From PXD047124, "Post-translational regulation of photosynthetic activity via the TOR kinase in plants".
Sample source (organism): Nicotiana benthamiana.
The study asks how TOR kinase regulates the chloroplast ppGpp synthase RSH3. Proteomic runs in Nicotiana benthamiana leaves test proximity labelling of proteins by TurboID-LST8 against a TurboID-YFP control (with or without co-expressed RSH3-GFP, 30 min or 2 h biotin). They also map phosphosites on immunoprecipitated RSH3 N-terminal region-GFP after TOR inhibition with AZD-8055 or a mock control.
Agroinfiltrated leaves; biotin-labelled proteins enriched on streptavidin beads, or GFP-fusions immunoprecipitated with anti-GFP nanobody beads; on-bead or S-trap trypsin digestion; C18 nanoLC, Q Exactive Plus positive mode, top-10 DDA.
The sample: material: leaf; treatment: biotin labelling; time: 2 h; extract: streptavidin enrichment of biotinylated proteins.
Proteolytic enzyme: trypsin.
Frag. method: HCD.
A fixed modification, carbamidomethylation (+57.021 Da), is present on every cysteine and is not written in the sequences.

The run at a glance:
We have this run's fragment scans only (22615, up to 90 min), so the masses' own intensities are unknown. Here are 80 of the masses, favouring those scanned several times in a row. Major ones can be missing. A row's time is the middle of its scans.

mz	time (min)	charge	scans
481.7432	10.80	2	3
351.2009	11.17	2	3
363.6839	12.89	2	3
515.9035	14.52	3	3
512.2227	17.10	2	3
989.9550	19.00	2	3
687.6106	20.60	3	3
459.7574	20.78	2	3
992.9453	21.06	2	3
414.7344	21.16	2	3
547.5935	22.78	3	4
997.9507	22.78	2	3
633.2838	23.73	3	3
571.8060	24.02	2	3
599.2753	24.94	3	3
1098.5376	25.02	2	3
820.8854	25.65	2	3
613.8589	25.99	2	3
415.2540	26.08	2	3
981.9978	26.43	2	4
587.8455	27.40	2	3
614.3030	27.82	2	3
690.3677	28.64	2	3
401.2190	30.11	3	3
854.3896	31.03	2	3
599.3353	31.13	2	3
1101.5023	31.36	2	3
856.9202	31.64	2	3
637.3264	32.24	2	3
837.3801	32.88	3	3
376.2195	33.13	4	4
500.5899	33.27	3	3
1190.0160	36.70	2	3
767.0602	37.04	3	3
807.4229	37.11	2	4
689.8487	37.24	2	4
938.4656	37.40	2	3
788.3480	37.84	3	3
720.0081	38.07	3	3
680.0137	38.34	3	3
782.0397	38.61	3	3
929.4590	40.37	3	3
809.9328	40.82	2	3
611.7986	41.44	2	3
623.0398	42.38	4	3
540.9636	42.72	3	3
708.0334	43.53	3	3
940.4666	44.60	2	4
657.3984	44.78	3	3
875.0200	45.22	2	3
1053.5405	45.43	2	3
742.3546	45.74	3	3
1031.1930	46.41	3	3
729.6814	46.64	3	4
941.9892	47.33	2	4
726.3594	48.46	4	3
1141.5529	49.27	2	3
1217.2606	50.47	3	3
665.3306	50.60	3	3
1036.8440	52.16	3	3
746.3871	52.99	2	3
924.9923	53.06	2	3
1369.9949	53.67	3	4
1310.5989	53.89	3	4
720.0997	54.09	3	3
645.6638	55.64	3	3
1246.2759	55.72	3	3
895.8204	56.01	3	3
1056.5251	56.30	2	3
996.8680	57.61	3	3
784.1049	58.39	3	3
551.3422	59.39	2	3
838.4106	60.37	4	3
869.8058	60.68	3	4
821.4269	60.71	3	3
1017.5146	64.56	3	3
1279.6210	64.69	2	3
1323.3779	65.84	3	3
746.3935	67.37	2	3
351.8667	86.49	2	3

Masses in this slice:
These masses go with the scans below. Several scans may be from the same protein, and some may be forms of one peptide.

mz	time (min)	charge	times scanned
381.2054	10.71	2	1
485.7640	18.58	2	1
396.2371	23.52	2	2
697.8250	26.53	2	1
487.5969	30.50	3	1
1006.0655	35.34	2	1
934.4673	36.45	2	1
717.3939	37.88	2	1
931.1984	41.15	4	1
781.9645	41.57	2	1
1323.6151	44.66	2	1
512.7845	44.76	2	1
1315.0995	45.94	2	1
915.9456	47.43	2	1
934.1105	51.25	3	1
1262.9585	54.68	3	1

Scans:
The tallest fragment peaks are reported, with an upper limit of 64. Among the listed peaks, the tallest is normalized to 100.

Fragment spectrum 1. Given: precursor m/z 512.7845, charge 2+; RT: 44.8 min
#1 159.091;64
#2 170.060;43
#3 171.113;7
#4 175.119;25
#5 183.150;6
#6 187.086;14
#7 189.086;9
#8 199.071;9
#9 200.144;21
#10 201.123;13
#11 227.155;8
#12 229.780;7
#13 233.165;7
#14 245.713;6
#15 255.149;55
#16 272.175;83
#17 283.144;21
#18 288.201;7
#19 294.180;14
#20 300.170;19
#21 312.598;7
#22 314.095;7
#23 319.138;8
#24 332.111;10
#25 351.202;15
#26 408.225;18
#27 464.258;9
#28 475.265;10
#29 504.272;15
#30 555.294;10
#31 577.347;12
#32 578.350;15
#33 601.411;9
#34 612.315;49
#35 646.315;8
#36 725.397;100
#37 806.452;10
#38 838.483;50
Fragment matches: y7+ at 725.397, a2+ at 272.175, W immonium at 159.091, y8+ at 838.483, y6+ at 612.315, b2+ at 300.170, y4+ at 408.225, y3+ at 351.202, precursor-NH3++ at 504.272, y2+ at 294.180, y5+ at 555.294, int(GFGG) at 319.138, int(LG) at 171.113
Top hit: WLLGFGGFK
Est. probability: 99%
From: Uncharacterized protein LOC104235854 (LOC104235854, A0A1U7XAV1, Nicotiana sylvestris)

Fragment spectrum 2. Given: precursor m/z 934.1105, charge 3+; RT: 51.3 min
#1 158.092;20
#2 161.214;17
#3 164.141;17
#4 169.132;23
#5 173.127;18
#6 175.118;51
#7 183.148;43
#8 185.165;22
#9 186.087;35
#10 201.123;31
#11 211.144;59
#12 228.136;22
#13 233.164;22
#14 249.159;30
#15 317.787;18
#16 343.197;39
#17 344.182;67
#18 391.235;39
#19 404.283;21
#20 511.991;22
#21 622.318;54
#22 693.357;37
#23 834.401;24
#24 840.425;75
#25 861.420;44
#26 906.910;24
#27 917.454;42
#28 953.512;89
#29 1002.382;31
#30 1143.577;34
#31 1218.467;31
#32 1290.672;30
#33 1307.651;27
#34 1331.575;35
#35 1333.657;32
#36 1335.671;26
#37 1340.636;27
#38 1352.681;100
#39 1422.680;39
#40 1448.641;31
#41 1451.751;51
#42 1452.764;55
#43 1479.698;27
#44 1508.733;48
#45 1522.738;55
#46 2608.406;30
Fragment matches: y13+ at 1352.681, y9+ at 953.512, y8+ at 840.425, y14+ M+1 at 1452.764, y6+ at 622.318, y14+ at 1451.751, y3+ at 391.235, y7+ at 693.357, b2+ at 186.087, b13+ at 1448.641, b9+ at 1002.382, b11-H2O+ at 1218.467, y13-NH3+ at 1335.671, a2+ at 158.092
Top hit: NAECTPEEAFSIVGDNIIFASGSPFK
Est. probability: 90%
From: NAD-dependent malic enzyme, mitochondrial (LOC107806354, A0AC58UJE0, Nicotiana tabacum)

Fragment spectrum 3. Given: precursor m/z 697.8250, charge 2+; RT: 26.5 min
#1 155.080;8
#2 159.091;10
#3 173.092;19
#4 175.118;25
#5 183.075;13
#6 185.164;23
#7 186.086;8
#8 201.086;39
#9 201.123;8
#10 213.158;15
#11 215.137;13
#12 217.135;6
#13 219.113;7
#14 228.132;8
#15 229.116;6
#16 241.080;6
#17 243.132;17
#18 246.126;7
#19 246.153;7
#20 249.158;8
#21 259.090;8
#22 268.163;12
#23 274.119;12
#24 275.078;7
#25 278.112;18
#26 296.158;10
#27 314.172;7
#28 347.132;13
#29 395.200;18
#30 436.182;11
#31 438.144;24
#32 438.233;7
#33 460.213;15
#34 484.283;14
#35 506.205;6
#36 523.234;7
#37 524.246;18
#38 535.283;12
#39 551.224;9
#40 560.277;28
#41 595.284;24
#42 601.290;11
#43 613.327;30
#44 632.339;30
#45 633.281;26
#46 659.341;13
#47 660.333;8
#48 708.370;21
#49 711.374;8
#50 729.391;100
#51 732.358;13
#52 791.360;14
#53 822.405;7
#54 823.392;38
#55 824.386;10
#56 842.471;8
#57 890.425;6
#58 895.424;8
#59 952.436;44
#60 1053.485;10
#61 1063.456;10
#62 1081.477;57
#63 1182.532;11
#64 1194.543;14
Fragment matches: y9+ at 1081.477, y8+ at 952.436, b2+ at 201.086, y7+ at 823.392, y1+ at 175.118, y5+ at 595.284, y6+ at 708.370, a2+ at 173.092, y3+ at 395.200, y4+ at 524.246, b2-H2O+ at 183.075, y9-H2O+ at 1063.456, b3-H2O+ at 296.158, b3+ at 314.172
Top hit: EAIEEDLAEGYR
Est. probability: 99%
From: NAD-dependent malic enzyme, mitochondrial (LOC107806354, A0AC58UJE0, Nicotiana tabacum)

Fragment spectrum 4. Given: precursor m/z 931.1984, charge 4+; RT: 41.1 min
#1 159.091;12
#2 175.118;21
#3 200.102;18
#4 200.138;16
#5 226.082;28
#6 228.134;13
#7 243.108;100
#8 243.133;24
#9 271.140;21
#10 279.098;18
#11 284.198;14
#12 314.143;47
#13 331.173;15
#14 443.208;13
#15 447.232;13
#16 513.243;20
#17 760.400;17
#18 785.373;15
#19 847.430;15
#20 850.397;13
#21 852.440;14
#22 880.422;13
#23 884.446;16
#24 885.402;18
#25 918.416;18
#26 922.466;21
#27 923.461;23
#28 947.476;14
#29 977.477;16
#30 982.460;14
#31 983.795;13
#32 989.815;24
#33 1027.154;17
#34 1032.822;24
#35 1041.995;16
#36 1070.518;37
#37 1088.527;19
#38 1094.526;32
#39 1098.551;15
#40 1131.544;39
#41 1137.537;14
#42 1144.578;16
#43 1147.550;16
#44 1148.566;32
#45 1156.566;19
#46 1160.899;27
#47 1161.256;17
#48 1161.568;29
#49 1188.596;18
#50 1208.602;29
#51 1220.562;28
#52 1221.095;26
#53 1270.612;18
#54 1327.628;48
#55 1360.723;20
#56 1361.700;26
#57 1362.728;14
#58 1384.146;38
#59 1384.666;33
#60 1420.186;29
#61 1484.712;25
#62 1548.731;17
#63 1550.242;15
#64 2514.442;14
Fragment matches: b2+ at 243.108, y23++ at 1327.628, b3+ at 314.143, y24++ at 1384.146, y28+++ at 1070.518, b2-NH3+ at 226.082, y21++ at 1220.562, y26+++ at 989.815, y27+++ at 1032.822, int(AQA) at 271.140, b5+ at 513.243, y27++ at 1548.731, y15++ at 884.446, y17++ at 977.477, y20-NH3++ at 1147.550, b19++ at 1041.995, y19++ at 1098.551
Top hit: NQAQALEEALDVEDLEADKRPEDLM[Oxidation]LSYVSGEK
Est. probability: 90%
From: Eukaryotic translation initiation factor 3 subunit A (TIF3A1, Q40554, Nicotiana tabacum)

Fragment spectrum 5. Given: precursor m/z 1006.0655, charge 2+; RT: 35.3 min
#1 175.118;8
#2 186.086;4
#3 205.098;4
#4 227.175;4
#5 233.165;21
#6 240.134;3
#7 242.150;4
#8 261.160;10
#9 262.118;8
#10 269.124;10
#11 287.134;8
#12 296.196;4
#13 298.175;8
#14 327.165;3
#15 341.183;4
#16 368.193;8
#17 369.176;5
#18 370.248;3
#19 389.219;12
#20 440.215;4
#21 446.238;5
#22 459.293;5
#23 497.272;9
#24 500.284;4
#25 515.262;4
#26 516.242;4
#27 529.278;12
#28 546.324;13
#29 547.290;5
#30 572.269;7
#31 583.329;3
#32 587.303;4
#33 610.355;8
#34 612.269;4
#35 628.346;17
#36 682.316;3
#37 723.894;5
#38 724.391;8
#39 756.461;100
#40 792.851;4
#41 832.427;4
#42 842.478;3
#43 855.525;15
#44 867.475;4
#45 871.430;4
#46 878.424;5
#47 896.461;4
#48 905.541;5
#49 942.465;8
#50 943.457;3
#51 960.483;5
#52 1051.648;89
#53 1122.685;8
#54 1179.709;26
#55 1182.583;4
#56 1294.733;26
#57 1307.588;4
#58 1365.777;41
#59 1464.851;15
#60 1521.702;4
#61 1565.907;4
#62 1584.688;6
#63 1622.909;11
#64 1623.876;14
Fragment matches: y7+ at 756.461, y10+ at 1051.648, y14+ at 1365.777, y12+ at 1179.709, y13+ at 1294.733, a2+ at 233.165, b6-H2O+ at 628.346, y15+ at 1464.851, y8+ at 855.525, b17+ at 1623.876, y5+ at 546.324, b5-H2O+ at 529.278, b3+ at 389.219, y17+ at 1622.909, b2+ at 261.160, int(QGT-H2O) at 269.124, int(PISAQ) at 497.272, int(PIS) at 298.175, b10-H2O+ at 942.465, int(QGT) at 287.134, int(PISAQL) at 610.355, y11+ at 1122.685, b4+ at 446.238, b5+ at 547.290, y4+ at 459.293, b10+ at 960.483, int(PVV) at 296.196, int(IQ) at 242.150, y16+ at 1565.907, int(QG) at 186.086, b9-H2O+ at 871.430, y18-NH3++ at 867.475, b8+ at 832.427, b10-NH3+ at 943.457, y3-H2O+ at 370.248
Top hit: FIQGTVADGAPVVPISAQLK
Est. probability: 99%
From: protein-synthesizing GTPase (LOC104231338, A0A1U7X6U9, Nicotiana sylvestris)

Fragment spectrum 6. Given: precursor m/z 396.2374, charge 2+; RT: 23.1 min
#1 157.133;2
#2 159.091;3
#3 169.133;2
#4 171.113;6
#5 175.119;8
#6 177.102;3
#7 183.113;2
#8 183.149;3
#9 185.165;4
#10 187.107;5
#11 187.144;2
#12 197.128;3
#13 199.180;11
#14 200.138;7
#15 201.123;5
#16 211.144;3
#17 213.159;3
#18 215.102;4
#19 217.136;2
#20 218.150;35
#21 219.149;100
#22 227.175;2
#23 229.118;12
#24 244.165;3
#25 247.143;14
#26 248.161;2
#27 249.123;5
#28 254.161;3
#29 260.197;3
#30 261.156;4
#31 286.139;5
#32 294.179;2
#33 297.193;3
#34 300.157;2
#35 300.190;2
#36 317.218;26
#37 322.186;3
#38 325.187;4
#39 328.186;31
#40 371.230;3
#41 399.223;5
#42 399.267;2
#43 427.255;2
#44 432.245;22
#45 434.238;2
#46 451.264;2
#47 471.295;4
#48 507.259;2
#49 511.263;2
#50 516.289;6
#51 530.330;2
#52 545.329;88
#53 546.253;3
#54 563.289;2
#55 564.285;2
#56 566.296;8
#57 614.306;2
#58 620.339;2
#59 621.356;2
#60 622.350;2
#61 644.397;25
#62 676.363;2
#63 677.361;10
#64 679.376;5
Fragment matches: a2+ at 219.149, y5+ at 545.329, y2+ at 218.150, int(VID) at 328.186, y3+ at 317.218, y6+ at 644.397, y4+ at 432.245, b2+ at 247.143, int(ID) at 229.118, y2-H2O+ at 200.138, int(VA) at 171.113, int(IDVA) at 399.223, int(DV-CO) at 187.107, y2-NH3+ at 201.123, int(DVA) at 286.139, int(DV) at 215.102, int(VI-CO) at 185.165, int(VI) at 213.159, y3-NH3+ at 300.190, int(VIDV) at 427.255
Top hit: FVIDVAK
Est. probability: 98%
From: Probable mannitol dehydrogenase (LOC104216600, A0A1U7VSU3, Nicotiana sylvestris)

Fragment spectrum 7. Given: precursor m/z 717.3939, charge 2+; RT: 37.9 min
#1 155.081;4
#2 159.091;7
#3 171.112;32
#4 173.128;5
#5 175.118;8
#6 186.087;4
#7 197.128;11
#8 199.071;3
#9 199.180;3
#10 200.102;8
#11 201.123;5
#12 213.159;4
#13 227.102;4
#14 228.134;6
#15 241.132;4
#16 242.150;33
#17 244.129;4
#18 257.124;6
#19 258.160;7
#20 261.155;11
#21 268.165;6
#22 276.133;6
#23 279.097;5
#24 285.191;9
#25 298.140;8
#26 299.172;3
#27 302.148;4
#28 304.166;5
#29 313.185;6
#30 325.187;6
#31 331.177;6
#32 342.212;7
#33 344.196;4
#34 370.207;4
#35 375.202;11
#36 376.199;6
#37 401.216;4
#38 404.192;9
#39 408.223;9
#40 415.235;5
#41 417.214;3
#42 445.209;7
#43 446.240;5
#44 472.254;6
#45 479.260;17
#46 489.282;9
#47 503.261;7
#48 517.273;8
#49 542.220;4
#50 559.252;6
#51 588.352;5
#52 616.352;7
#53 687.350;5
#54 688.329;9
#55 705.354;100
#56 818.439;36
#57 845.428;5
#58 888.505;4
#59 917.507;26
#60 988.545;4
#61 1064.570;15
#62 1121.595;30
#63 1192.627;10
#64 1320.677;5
Fragment matches: y6+ at 705.354, y7+ at 818.439, b3+ at 242.150, b2+ at 171.112, y10+ at 1121.595, y8+ at 917.507, y4+ at 479.260, y9+ at 1064.570, int(AGFV) at 375.202, y2+ at 261.155, y11+ at 1192.627, y3+ at 408.223, a4+ at 285.191, a6+ at 489.282, y6-NH3+ at 688.329, b6+ at 517.273, int(PEA) at 298.140, int(GAA) at 200.102, a5+ at 342.212, int(PEAF) at 445.209, int(PEAFN) at 559.252, int(GAAG) at 257.124, b4+ at 313.185, int(AGF) at 276.133, int(GFV) at 304.166, y6-H2O+ at 687.350, int(PE) at 227.102, b5+ at 370.207, int(VI) at 213.159, y2-NH3+ at 244.129
Top hit: LGAAGFVIPEAFNK
Est. probability: 99%
From: Chlorophyll a-b binding protein, chloroplastic (LOC104230300, A0A1U7WVM1, Nicotiana sylvestris)

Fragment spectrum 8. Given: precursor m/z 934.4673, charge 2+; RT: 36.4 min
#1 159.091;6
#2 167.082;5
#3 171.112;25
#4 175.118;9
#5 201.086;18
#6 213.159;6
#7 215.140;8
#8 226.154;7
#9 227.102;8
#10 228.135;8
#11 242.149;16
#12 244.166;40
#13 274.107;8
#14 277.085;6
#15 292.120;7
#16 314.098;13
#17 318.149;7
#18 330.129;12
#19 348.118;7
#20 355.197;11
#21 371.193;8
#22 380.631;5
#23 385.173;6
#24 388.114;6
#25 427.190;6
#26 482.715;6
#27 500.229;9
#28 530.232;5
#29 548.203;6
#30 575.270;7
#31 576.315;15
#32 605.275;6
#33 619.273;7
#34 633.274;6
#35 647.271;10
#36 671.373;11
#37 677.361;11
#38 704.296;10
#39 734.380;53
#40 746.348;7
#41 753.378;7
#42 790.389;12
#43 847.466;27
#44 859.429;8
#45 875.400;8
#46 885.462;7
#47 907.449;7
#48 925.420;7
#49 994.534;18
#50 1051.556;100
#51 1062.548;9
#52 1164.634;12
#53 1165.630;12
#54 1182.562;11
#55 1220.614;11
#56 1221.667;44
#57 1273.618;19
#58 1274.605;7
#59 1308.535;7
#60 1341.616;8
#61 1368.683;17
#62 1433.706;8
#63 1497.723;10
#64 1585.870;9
Fragment matches: y10+ at 1051.556, y7+ at 734.380, y12+ at 1221.667, y2+ at 244.166, y8+ at 847.466, b2+ at 171.112, int(AE) at 201.086, y9+ at 994.534, y13+ at 1368.683, b3+ at 242.149, y5+ at 576.315, y11+ M+1 at 1165.630, y11+ at 1164.634, int(AEE) at 330.129, y3-NH3+ at 355.197, y6+ at 677.361, b6+ at 647.271, y14+ at 1497.723, b7+ at 704.296, b5+ at 500.229, b4+ at 371.193, int(GIG) at 228.135, b13-H2O+ at 1274.605, b8-CH4SO+ at 753.378, int(M[Oxidation]GI) at 318.149, a6+ at 619.273, y2-H2O+ at 226.154, int(EM[Oxidation]) at 277.085
Top hit: AVAEEM[Oxidation]GIGFLGTGFQPK
Est. probability: 99%
From: Glutamate--cysteine ligase, chloroplastic (GSH1, Q1W2L8, Nicotiana tabacum)

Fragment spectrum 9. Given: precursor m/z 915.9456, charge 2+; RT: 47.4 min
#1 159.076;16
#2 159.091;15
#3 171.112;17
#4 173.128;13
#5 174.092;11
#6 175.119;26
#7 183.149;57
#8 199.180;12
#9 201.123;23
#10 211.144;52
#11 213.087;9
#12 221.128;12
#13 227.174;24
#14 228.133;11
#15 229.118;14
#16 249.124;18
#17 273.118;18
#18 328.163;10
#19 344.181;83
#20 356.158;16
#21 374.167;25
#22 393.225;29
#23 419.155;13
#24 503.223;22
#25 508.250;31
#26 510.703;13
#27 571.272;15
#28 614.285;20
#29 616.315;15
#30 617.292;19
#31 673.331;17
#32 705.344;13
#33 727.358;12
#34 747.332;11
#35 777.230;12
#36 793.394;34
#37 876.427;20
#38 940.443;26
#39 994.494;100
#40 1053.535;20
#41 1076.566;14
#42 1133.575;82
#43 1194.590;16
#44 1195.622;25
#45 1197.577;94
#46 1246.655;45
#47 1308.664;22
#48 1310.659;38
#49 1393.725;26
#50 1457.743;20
Fragment matches: y10+ at 1197.577, y10-CH4SO+ at 1133.575, y11-CH4SO+ at 1246.655, y11+ at 1310.659, y6+ at 793.394, y4+ at 508.250, y3+ at 393.225, y7+ at 940.443, y12-CH4SO+ at 1393.725, y1+ at 175.119, b4+ at 374.167, b5-H2O+ at 503.223, y8+ at 1053.535, y12+ at 1457.743, b6-NH3+ at 617.292, b3+ at 273.118, b7-H2O+ at 673.331, b2+ at 159.076, b4-H2O+ at 356.158, b6-H2O+ at 616.315, W immonium at 159.091
Top hit: TGNTFLGSLM[Oxidation]WVDFAR
Est. probability: 99%
From: Uncharacterized protein LOC104235854 (LOC104235854, A0A1U7XAV1, Nicotiana sylvestris)

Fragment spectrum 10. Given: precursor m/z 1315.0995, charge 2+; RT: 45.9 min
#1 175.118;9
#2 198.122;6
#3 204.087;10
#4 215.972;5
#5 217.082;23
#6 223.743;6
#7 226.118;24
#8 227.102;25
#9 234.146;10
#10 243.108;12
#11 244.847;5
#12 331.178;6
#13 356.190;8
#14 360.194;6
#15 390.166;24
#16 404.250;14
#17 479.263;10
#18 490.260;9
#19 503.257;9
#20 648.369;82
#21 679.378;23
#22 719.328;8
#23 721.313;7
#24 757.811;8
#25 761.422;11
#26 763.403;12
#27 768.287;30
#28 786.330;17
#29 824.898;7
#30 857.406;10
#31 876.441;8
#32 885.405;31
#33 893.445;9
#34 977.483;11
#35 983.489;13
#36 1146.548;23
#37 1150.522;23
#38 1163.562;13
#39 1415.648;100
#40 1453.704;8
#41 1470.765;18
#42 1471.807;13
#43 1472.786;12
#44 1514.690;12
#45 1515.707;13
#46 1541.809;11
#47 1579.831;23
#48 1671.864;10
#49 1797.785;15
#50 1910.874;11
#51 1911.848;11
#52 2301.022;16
Fragment matches: y13+ at 1415.648, y6+ at 648.369, int(PE) at 227.102, int(PEY) at 390.166, b2+ at 217.082, y21++ at 1150.522, y10+ at 1146.548, y17+ at 1797.785, y4+ at 404.250, y9+ at 983.489, y14+ M+1 at 1515.707, y14+ at 1514.690, y7+ at 763.403, y18+ at 1910.874, y2+ at 234.146, b6+ at 719.328
Top hit: SEIPEYLN[Ammonia-loss]GEVPGDYGYDPFGLSK
Est. probability: 70%
From: Chlorophyll a-b binding protein, chloroplastic (LOC104230300, A0A1U7WVM1, Nicotiana sylvestris), if the peptide is right

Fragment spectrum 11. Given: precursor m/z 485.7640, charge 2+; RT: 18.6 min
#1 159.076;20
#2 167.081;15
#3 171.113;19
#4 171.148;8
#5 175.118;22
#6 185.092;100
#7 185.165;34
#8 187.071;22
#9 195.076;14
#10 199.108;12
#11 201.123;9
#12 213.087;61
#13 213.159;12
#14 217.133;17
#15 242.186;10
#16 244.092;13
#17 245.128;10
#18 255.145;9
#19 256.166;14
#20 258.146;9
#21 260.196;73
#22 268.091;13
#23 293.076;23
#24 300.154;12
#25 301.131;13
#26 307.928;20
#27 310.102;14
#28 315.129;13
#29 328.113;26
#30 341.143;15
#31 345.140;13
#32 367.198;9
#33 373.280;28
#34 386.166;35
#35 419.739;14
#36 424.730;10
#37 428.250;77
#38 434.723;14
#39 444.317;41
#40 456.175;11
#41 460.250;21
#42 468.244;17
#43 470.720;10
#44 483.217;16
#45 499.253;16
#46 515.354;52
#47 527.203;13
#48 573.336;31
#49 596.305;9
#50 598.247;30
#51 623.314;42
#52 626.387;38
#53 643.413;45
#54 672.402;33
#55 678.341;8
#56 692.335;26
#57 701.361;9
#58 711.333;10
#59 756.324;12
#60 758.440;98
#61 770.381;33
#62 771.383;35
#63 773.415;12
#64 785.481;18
Fragment matches: a2+ at 185.092, y7+ at 758.440, y8++ at 428.250, y2+ at 260.196, b2+ at 213.087, y5+ at 515.354, y6+ at 643.413, y4+ at 444.317, y6-NH3+ at 626.387, int(DQAA) at 386.166, b6+ at 598.247, y3+ at 373.280, b3+ at 328.113, int(PDQAA) at 483.217, int(PDQ) at 341.143, b2-H2O+ at 195.076, int(AAI) at 256.166, b3-H2O+ at 310.102, y8-NH3++ at 419.739, int(DQA) at 315.129, int(DQ) at 244.092, b5+ at 527.203, b4+ at 456.175, b7+ at 711.333, y2-H2O+ at 242.186, int(PDQAAI) at 596.305
Top hit: DPDQAAILK
Est. probability: 99%
From: Chlorophyll a-b binding protein, chloroplastic (LOC104230300, A0A1U7WVM1, Nicotiana sylvestris)
Likely also present: GEIVNLAQK (2+, m/z 486.28): b2+ at 187.071, b3+ at 300.154, y5+ at 573.336, y6+ at 672.402, y7+ at 785.481

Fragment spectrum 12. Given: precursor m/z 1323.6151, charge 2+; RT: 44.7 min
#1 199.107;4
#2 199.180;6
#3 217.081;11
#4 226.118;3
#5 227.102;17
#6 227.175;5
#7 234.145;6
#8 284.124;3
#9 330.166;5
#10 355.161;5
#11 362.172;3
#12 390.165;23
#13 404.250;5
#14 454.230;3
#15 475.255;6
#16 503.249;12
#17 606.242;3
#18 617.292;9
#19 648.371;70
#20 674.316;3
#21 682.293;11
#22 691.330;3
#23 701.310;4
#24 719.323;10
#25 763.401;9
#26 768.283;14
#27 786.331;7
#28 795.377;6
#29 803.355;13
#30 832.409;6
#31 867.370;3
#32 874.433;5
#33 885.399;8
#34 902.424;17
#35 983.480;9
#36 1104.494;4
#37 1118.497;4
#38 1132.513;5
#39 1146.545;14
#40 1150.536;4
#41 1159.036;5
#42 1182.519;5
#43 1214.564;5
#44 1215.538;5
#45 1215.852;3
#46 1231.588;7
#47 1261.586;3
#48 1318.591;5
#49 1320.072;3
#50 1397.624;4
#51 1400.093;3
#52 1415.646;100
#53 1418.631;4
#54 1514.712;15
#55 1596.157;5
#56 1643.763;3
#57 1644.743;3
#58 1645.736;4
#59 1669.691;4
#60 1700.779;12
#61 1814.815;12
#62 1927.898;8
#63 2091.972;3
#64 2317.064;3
Fragment matches: y13+ at 1415.646, y6+ at 648.371, int(PEY) at 390.165, int(PE) at 227.102, y14+ at 1514.712, y10+ at 1146.545, y16+ at 1700.779, int(IPEY) at 503.249, y17+ at 1814.815, b2+ at 217.081, b6+ at 719.323, int(PEYLN) at 617.292, y9+ at 983.480, y7+ at 763.401, y18+ at 1927.898, b11+ at 1231.588, b7+ at 832.409, y2+ at 234.145, y4+ at 404.250, b3+ at 330.166, b10+ at 1132.513, y21++ at 1159.036, b11-NH3+ at 1214.564, y12+ at 1318.591, y13-H2O+ at 1397.624, b15-H2O+ at 1645.736, b6-H2O+ at 701.310, int(PE-CO) at 199.107, a6+ at 691.330, int(PEYLNG) at 674.316, y21+ at 2317.064, y15+ at 1643.763
Top hit: SEIPEYLNGEVPGDYGYDPFGLSK
Est. probability: 99%
From: Chlorophyll a-b binding protein, chloroplastic (LOC104230300, A0A1U7WVM1, Nicotiana sylvestris)

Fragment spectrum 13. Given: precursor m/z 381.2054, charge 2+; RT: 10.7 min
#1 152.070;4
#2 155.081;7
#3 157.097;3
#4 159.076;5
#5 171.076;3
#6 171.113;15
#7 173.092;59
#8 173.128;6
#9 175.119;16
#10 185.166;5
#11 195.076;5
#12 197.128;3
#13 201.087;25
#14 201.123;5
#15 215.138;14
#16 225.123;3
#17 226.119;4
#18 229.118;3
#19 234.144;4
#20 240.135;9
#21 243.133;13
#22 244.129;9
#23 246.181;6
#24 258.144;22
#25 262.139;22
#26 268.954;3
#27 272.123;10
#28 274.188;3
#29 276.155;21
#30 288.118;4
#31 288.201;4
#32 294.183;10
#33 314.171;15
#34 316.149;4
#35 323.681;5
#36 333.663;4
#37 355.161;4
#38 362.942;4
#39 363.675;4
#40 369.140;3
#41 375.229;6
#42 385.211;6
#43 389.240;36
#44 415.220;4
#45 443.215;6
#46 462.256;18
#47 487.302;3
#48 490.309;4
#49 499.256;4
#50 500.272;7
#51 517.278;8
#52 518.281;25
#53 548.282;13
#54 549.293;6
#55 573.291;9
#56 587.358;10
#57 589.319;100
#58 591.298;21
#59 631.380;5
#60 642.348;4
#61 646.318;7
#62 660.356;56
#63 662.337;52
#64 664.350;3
Fragment matches: y5+ at 589.319, b2+ at 173.092, y6+ at 660.356, y3+ at 389.240, int(AE) at 201.087, y4+ at 518.281, y2-H2O+ at 258.144, y2+ at 276.155, int(AEL) at 314.171, int(EL-CO) at 215.138, int(EL) at 243.133, int(AAE) at 272.123, b3+ at 244.129, y4-H2O+ at 500.272, b2-H2O+ at 155.081, int(AAEL) at 385.211, int(AELE) at 443.215, b4-H2O+ at 355.161, y6-H2O+ at 642.348, b3-H2O+ at 226.119, int(EL-H2O) at 225.123
Top hit: TAAELEK
Est. probability: 99%
From: Uncharacterized protein LOC104235854 (LOC104235854, A0A1U7XAV1, Nicotiana sylvestris)

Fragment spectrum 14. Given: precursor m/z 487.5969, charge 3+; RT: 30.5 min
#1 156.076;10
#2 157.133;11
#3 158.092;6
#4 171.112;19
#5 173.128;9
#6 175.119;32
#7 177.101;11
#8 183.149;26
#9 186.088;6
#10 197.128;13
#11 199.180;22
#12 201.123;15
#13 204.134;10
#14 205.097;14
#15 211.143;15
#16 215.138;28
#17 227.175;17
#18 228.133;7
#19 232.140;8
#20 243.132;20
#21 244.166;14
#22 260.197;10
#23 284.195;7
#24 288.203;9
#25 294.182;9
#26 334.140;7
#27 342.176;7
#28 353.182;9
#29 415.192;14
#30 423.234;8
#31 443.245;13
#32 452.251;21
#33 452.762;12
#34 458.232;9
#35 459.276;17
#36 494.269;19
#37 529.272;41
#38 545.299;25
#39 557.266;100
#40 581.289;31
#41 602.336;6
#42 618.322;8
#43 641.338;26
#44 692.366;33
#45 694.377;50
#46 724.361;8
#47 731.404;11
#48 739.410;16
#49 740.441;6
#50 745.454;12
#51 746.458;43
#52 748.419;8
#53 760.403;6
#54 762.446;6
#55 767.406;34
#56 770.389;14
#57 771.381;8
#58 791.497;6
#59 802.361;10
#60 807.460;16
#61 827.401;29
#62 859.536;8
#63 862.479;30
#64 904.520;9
Fragment matches: b5+ at 557.266, y6+ at 694.377, a5+ at 529.272, b7+ at 767.406, y5+ at 581.289, b8-H2O+ at 862.479, y4+ at 452.251, a7+ at 739.410, y7+ at 807.460, b3+ at 415.192, y8++ at 452.762, y8+ at 904.520, y2+ at 294.182
Top hit: REEAAPLIESAFK
Est. probability: 99%
From: Eukaryotic translation initiation factor 3 subunit A (TIF3A1, Q40554, Nicotiana tabacum)

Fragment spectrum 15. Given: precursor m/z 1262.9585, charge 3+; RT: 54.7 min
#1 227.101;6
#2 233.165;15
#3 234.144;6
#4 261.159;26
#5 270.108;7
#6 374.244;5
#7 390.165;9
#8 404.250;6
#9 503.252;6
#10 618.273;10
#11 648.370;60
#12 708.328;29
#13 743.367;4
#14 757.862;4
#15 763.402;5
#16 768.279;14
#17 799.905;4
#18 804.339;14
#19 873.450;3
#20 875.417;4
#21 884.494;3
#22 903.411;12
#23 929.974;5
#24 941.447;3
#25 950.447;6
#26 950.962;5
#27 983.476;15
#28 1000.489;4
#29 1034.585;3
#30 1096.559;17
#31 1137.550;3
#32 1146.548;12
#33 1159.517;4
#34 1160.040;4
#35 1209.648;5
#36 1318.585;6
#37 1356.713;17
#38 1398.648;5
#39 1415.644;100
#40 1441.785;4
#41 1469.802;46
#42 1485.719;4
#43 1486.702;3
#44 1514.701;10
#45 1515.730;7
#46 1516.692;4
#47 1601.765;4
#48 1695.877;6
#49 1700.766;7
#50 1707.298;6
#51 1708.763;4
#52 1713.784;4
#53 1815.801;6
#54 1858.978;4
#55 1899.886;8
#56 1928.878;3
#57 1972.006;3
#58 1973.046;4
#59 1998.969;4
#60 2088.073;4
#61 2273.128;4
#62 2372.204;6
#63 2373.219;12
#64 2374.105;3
Compared with scan 12, this peptide measures about 1140.64 Da heavier. The peaks in common include scan 12's y6+, y7+, y9+, y10+, y12+, y13+, y14+ and y16+. Moved by the same mass: that scan's b10+ to 2273.128 (b20+ here), b11+ to 2372.204 (b21+ here).
Fragment matches: y13+ at 1415.644, y6+ at 648.370, b13+ at 1469.802, y13++ at 708.328, b2+ at 261.159, b12+ at 1356.713, a2+ at 233.165, y9+ at 983.476, b21+ M+1 at 2373.219, y10+ at 1146.548, y14+ at 1514.701, int(PEYLN[Deamidated]) at 618.273, int(PEY) at 390.165, int(PDG) at 270.108, y16+ at 1700.766, y12+ at 1318.585, int(IPEY) at 503.252, y31++ at 1707.298, b21+ at 2372.204, int(PE) at 227.101, b15+ at 1695.877, y2+ at 234.144, y4+ at 404.250, y17+ at 1815.801, b11-H2O+ at 1209.648, y7+ at 763.402, b16++ at 929.974, b3+ at 374.244, y13-NH3+ at 1398.648, y14++ at 757.862, b20+ at 2273.128, b16+ at 1858.978, y21++ at 1159.517, y18+ at 1928.878, b17+ at 1972.006
Top hit: IFLPDGLLDRSEIPEYLN[Deamidated]GEVPGDYGYDPFGLSK
Est. probability: 98%
From: Chlorophyll a-b binding protein, chloroplastic (LOC104230300, A0A1U7WVM1, Nicotiana sylvestris)

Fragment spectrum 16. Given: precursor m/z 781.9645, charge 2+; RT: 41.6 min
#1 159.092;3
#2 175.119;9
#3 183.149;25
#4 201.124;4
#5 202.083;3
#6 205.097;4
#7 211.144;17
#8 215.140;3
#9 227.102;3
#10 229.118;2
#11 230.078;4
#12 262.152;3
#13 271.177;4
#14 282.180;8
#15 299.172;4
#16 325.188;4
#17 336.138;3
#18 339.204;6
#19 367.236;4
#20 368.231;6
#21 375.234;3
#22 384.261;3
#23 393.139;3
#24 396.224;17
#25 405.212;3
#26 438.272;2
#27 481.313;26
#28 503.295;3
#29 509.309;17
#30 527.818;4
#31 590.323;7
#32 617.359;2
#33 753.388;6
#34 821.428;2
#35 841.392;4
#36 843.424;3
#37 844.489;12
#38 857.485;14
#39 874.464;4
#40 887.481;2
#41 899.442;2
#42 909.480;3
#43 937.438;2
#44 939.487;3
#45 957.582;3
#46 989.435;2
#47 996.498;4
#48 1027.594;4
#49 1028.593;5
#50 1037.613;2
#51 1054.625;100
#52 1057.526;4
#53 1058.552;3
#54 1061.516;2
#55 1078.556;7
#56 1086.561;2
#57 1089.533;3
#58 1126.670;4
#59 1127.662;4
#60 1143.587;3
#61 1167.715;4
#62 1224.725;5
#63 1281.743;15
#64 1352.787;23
Fragment matches: y10+ at 1054.625, a6+ at 481.313, a2+ at 183.149, y14+ at 1352.787, b6+ at 509.309, b2+ at 211.144, b5+ at 396.224, y13+ at 1281.743, y8+ at 844.489, y1+ at 175.119, b3+ at 282.180, a5+ at 368.231, b4+ at 339.204, y12+ at 1224.725, int(LAGG) at 299.172, y11+ at 1167.715, y10++ at 527.818, int(GGLP) at 325.188, int(VT) at 201.124, y3+ at 405.212, y9+ at 957.582, int(PIGAV) at 438.272, y10-NH3+ at 1037.613, y5+ at 617.359
Top hit: PLAGGLPIGAVLVTER
Est. probability: 99%
From: acetylornithine transaminase (LOC104246380, A0A1U7Y8P3, Nicotiana sylvestris)

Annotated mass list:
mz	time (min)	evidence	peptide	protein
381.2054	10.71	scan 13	TAAELEK	Uncharacterized protein LOC104235854 (A0A1U7XAV1)
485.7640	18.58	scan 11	DPDQAAILK	Chlorophyll a-b binding protein, chloroplastic (A0A1U7WVM1)
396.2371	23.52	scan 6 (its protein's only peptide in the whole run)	FVIDVAK	Probable mannitol dehydrogenase (A0A1U7VSU3) (rests on one peptide)
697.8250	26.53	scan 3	EAIEEDLAEGYR	NAD-dependent malic enzyme, mitochondrial (A0AC58UJE0)
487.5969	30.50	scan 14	REEAAPLIESAFK	TIF3A1
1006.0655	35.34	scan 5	FIQGTVADGAPVVPISAQLK	protein-synthesizing GTPase (A0A1U7X6U9)
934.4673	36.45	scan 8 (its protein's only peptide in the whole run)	AVAEEM[Oxidation]GIGFLGTGFQPK	GSH1 (rests on one peptide)
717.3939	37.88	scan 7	LGAAGFVIPEAFNK	Chlorophyll a-b binding protein, chloroplastic (A0A1U7WVM1)
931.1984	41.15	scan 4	NQAQALEEALDVEDLEADKRPEDLM[Oxidation]LSYVSGEK	TIF3A1
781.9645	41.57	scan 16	PLAGGLPIGAVLVTER	acetylornithine transaminase (A0A1U7Y8P3)
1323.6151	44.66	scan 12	SEIPEYLNGEVPGDYGYDPFGLSK	Chlorophyll a-b binding protein, chloroplastic (A0A1U7WVM1)
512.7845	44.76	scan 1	WLLGFGGFK	Uncharacterized protein LOC104235854 (A0A1U7XAV1)
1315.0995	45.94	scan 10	SEIPEYLN[Ammonia-loss]GEVPGDYGYDPFGLSK (uncertain)	Chlorophyll a-b binding protein, chloroplastic (A0A1U7WVM1), if the peptide is right
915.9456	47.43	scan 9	TGNTFLGSLM[Oxidation]WVDFAR	Uncharacterized protein LOC104235854 (A0A1U7XAV1)
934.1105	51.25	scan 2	NAECTPEEAFSIVGDNIIFASGSPFK	NAD-dependent malic enzyme, mitochondrial (A0AC58UJE0)
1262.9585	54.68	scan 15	IFLPDGLLDRSEIPEYLN[Deamidated]GEVPGDYGYDPFGLSK	Chlorophyll a-b binding protein, chloroplastic (A0A1U7WVM1)

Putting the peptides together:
- Scans 1, 9 and 13: 3 peptides of Uncharacterized protein LOC104235854 (LOC104235854, A0A1U7XAV1, Nicotiana sylvestris). These scans cover residues 137-145, 170-176 and 349-364 of its 377 residues.
- Scans 2 and 3: 2 peptides of NAD-dependent malic enzyme, mitochondrial (LOC107806354, A0AC58UJE0, Nicotiana tabacum). These scans cover residues 470-495 and 578-589 of its 625 residues.
- Scans 4 and 14: 2 peptides of Eukaryotic translation initiation factor 3 subunit A (TIF3A1, Q40554, Nicotiana tabacum). These scans cover residues 105-137 and 695-707 of its 958 residues.
- Scans 7, 11, 12 and 15: 4 peptides of Chlorophyll a-b binding protein, chloroplastic (LOC104230300, A0A1U7WVM1, Nicotiana sylvestris). These scans cover residues 74-107, 128-141 and 219-227 of its 285 residues. Scan 10 may belong here too.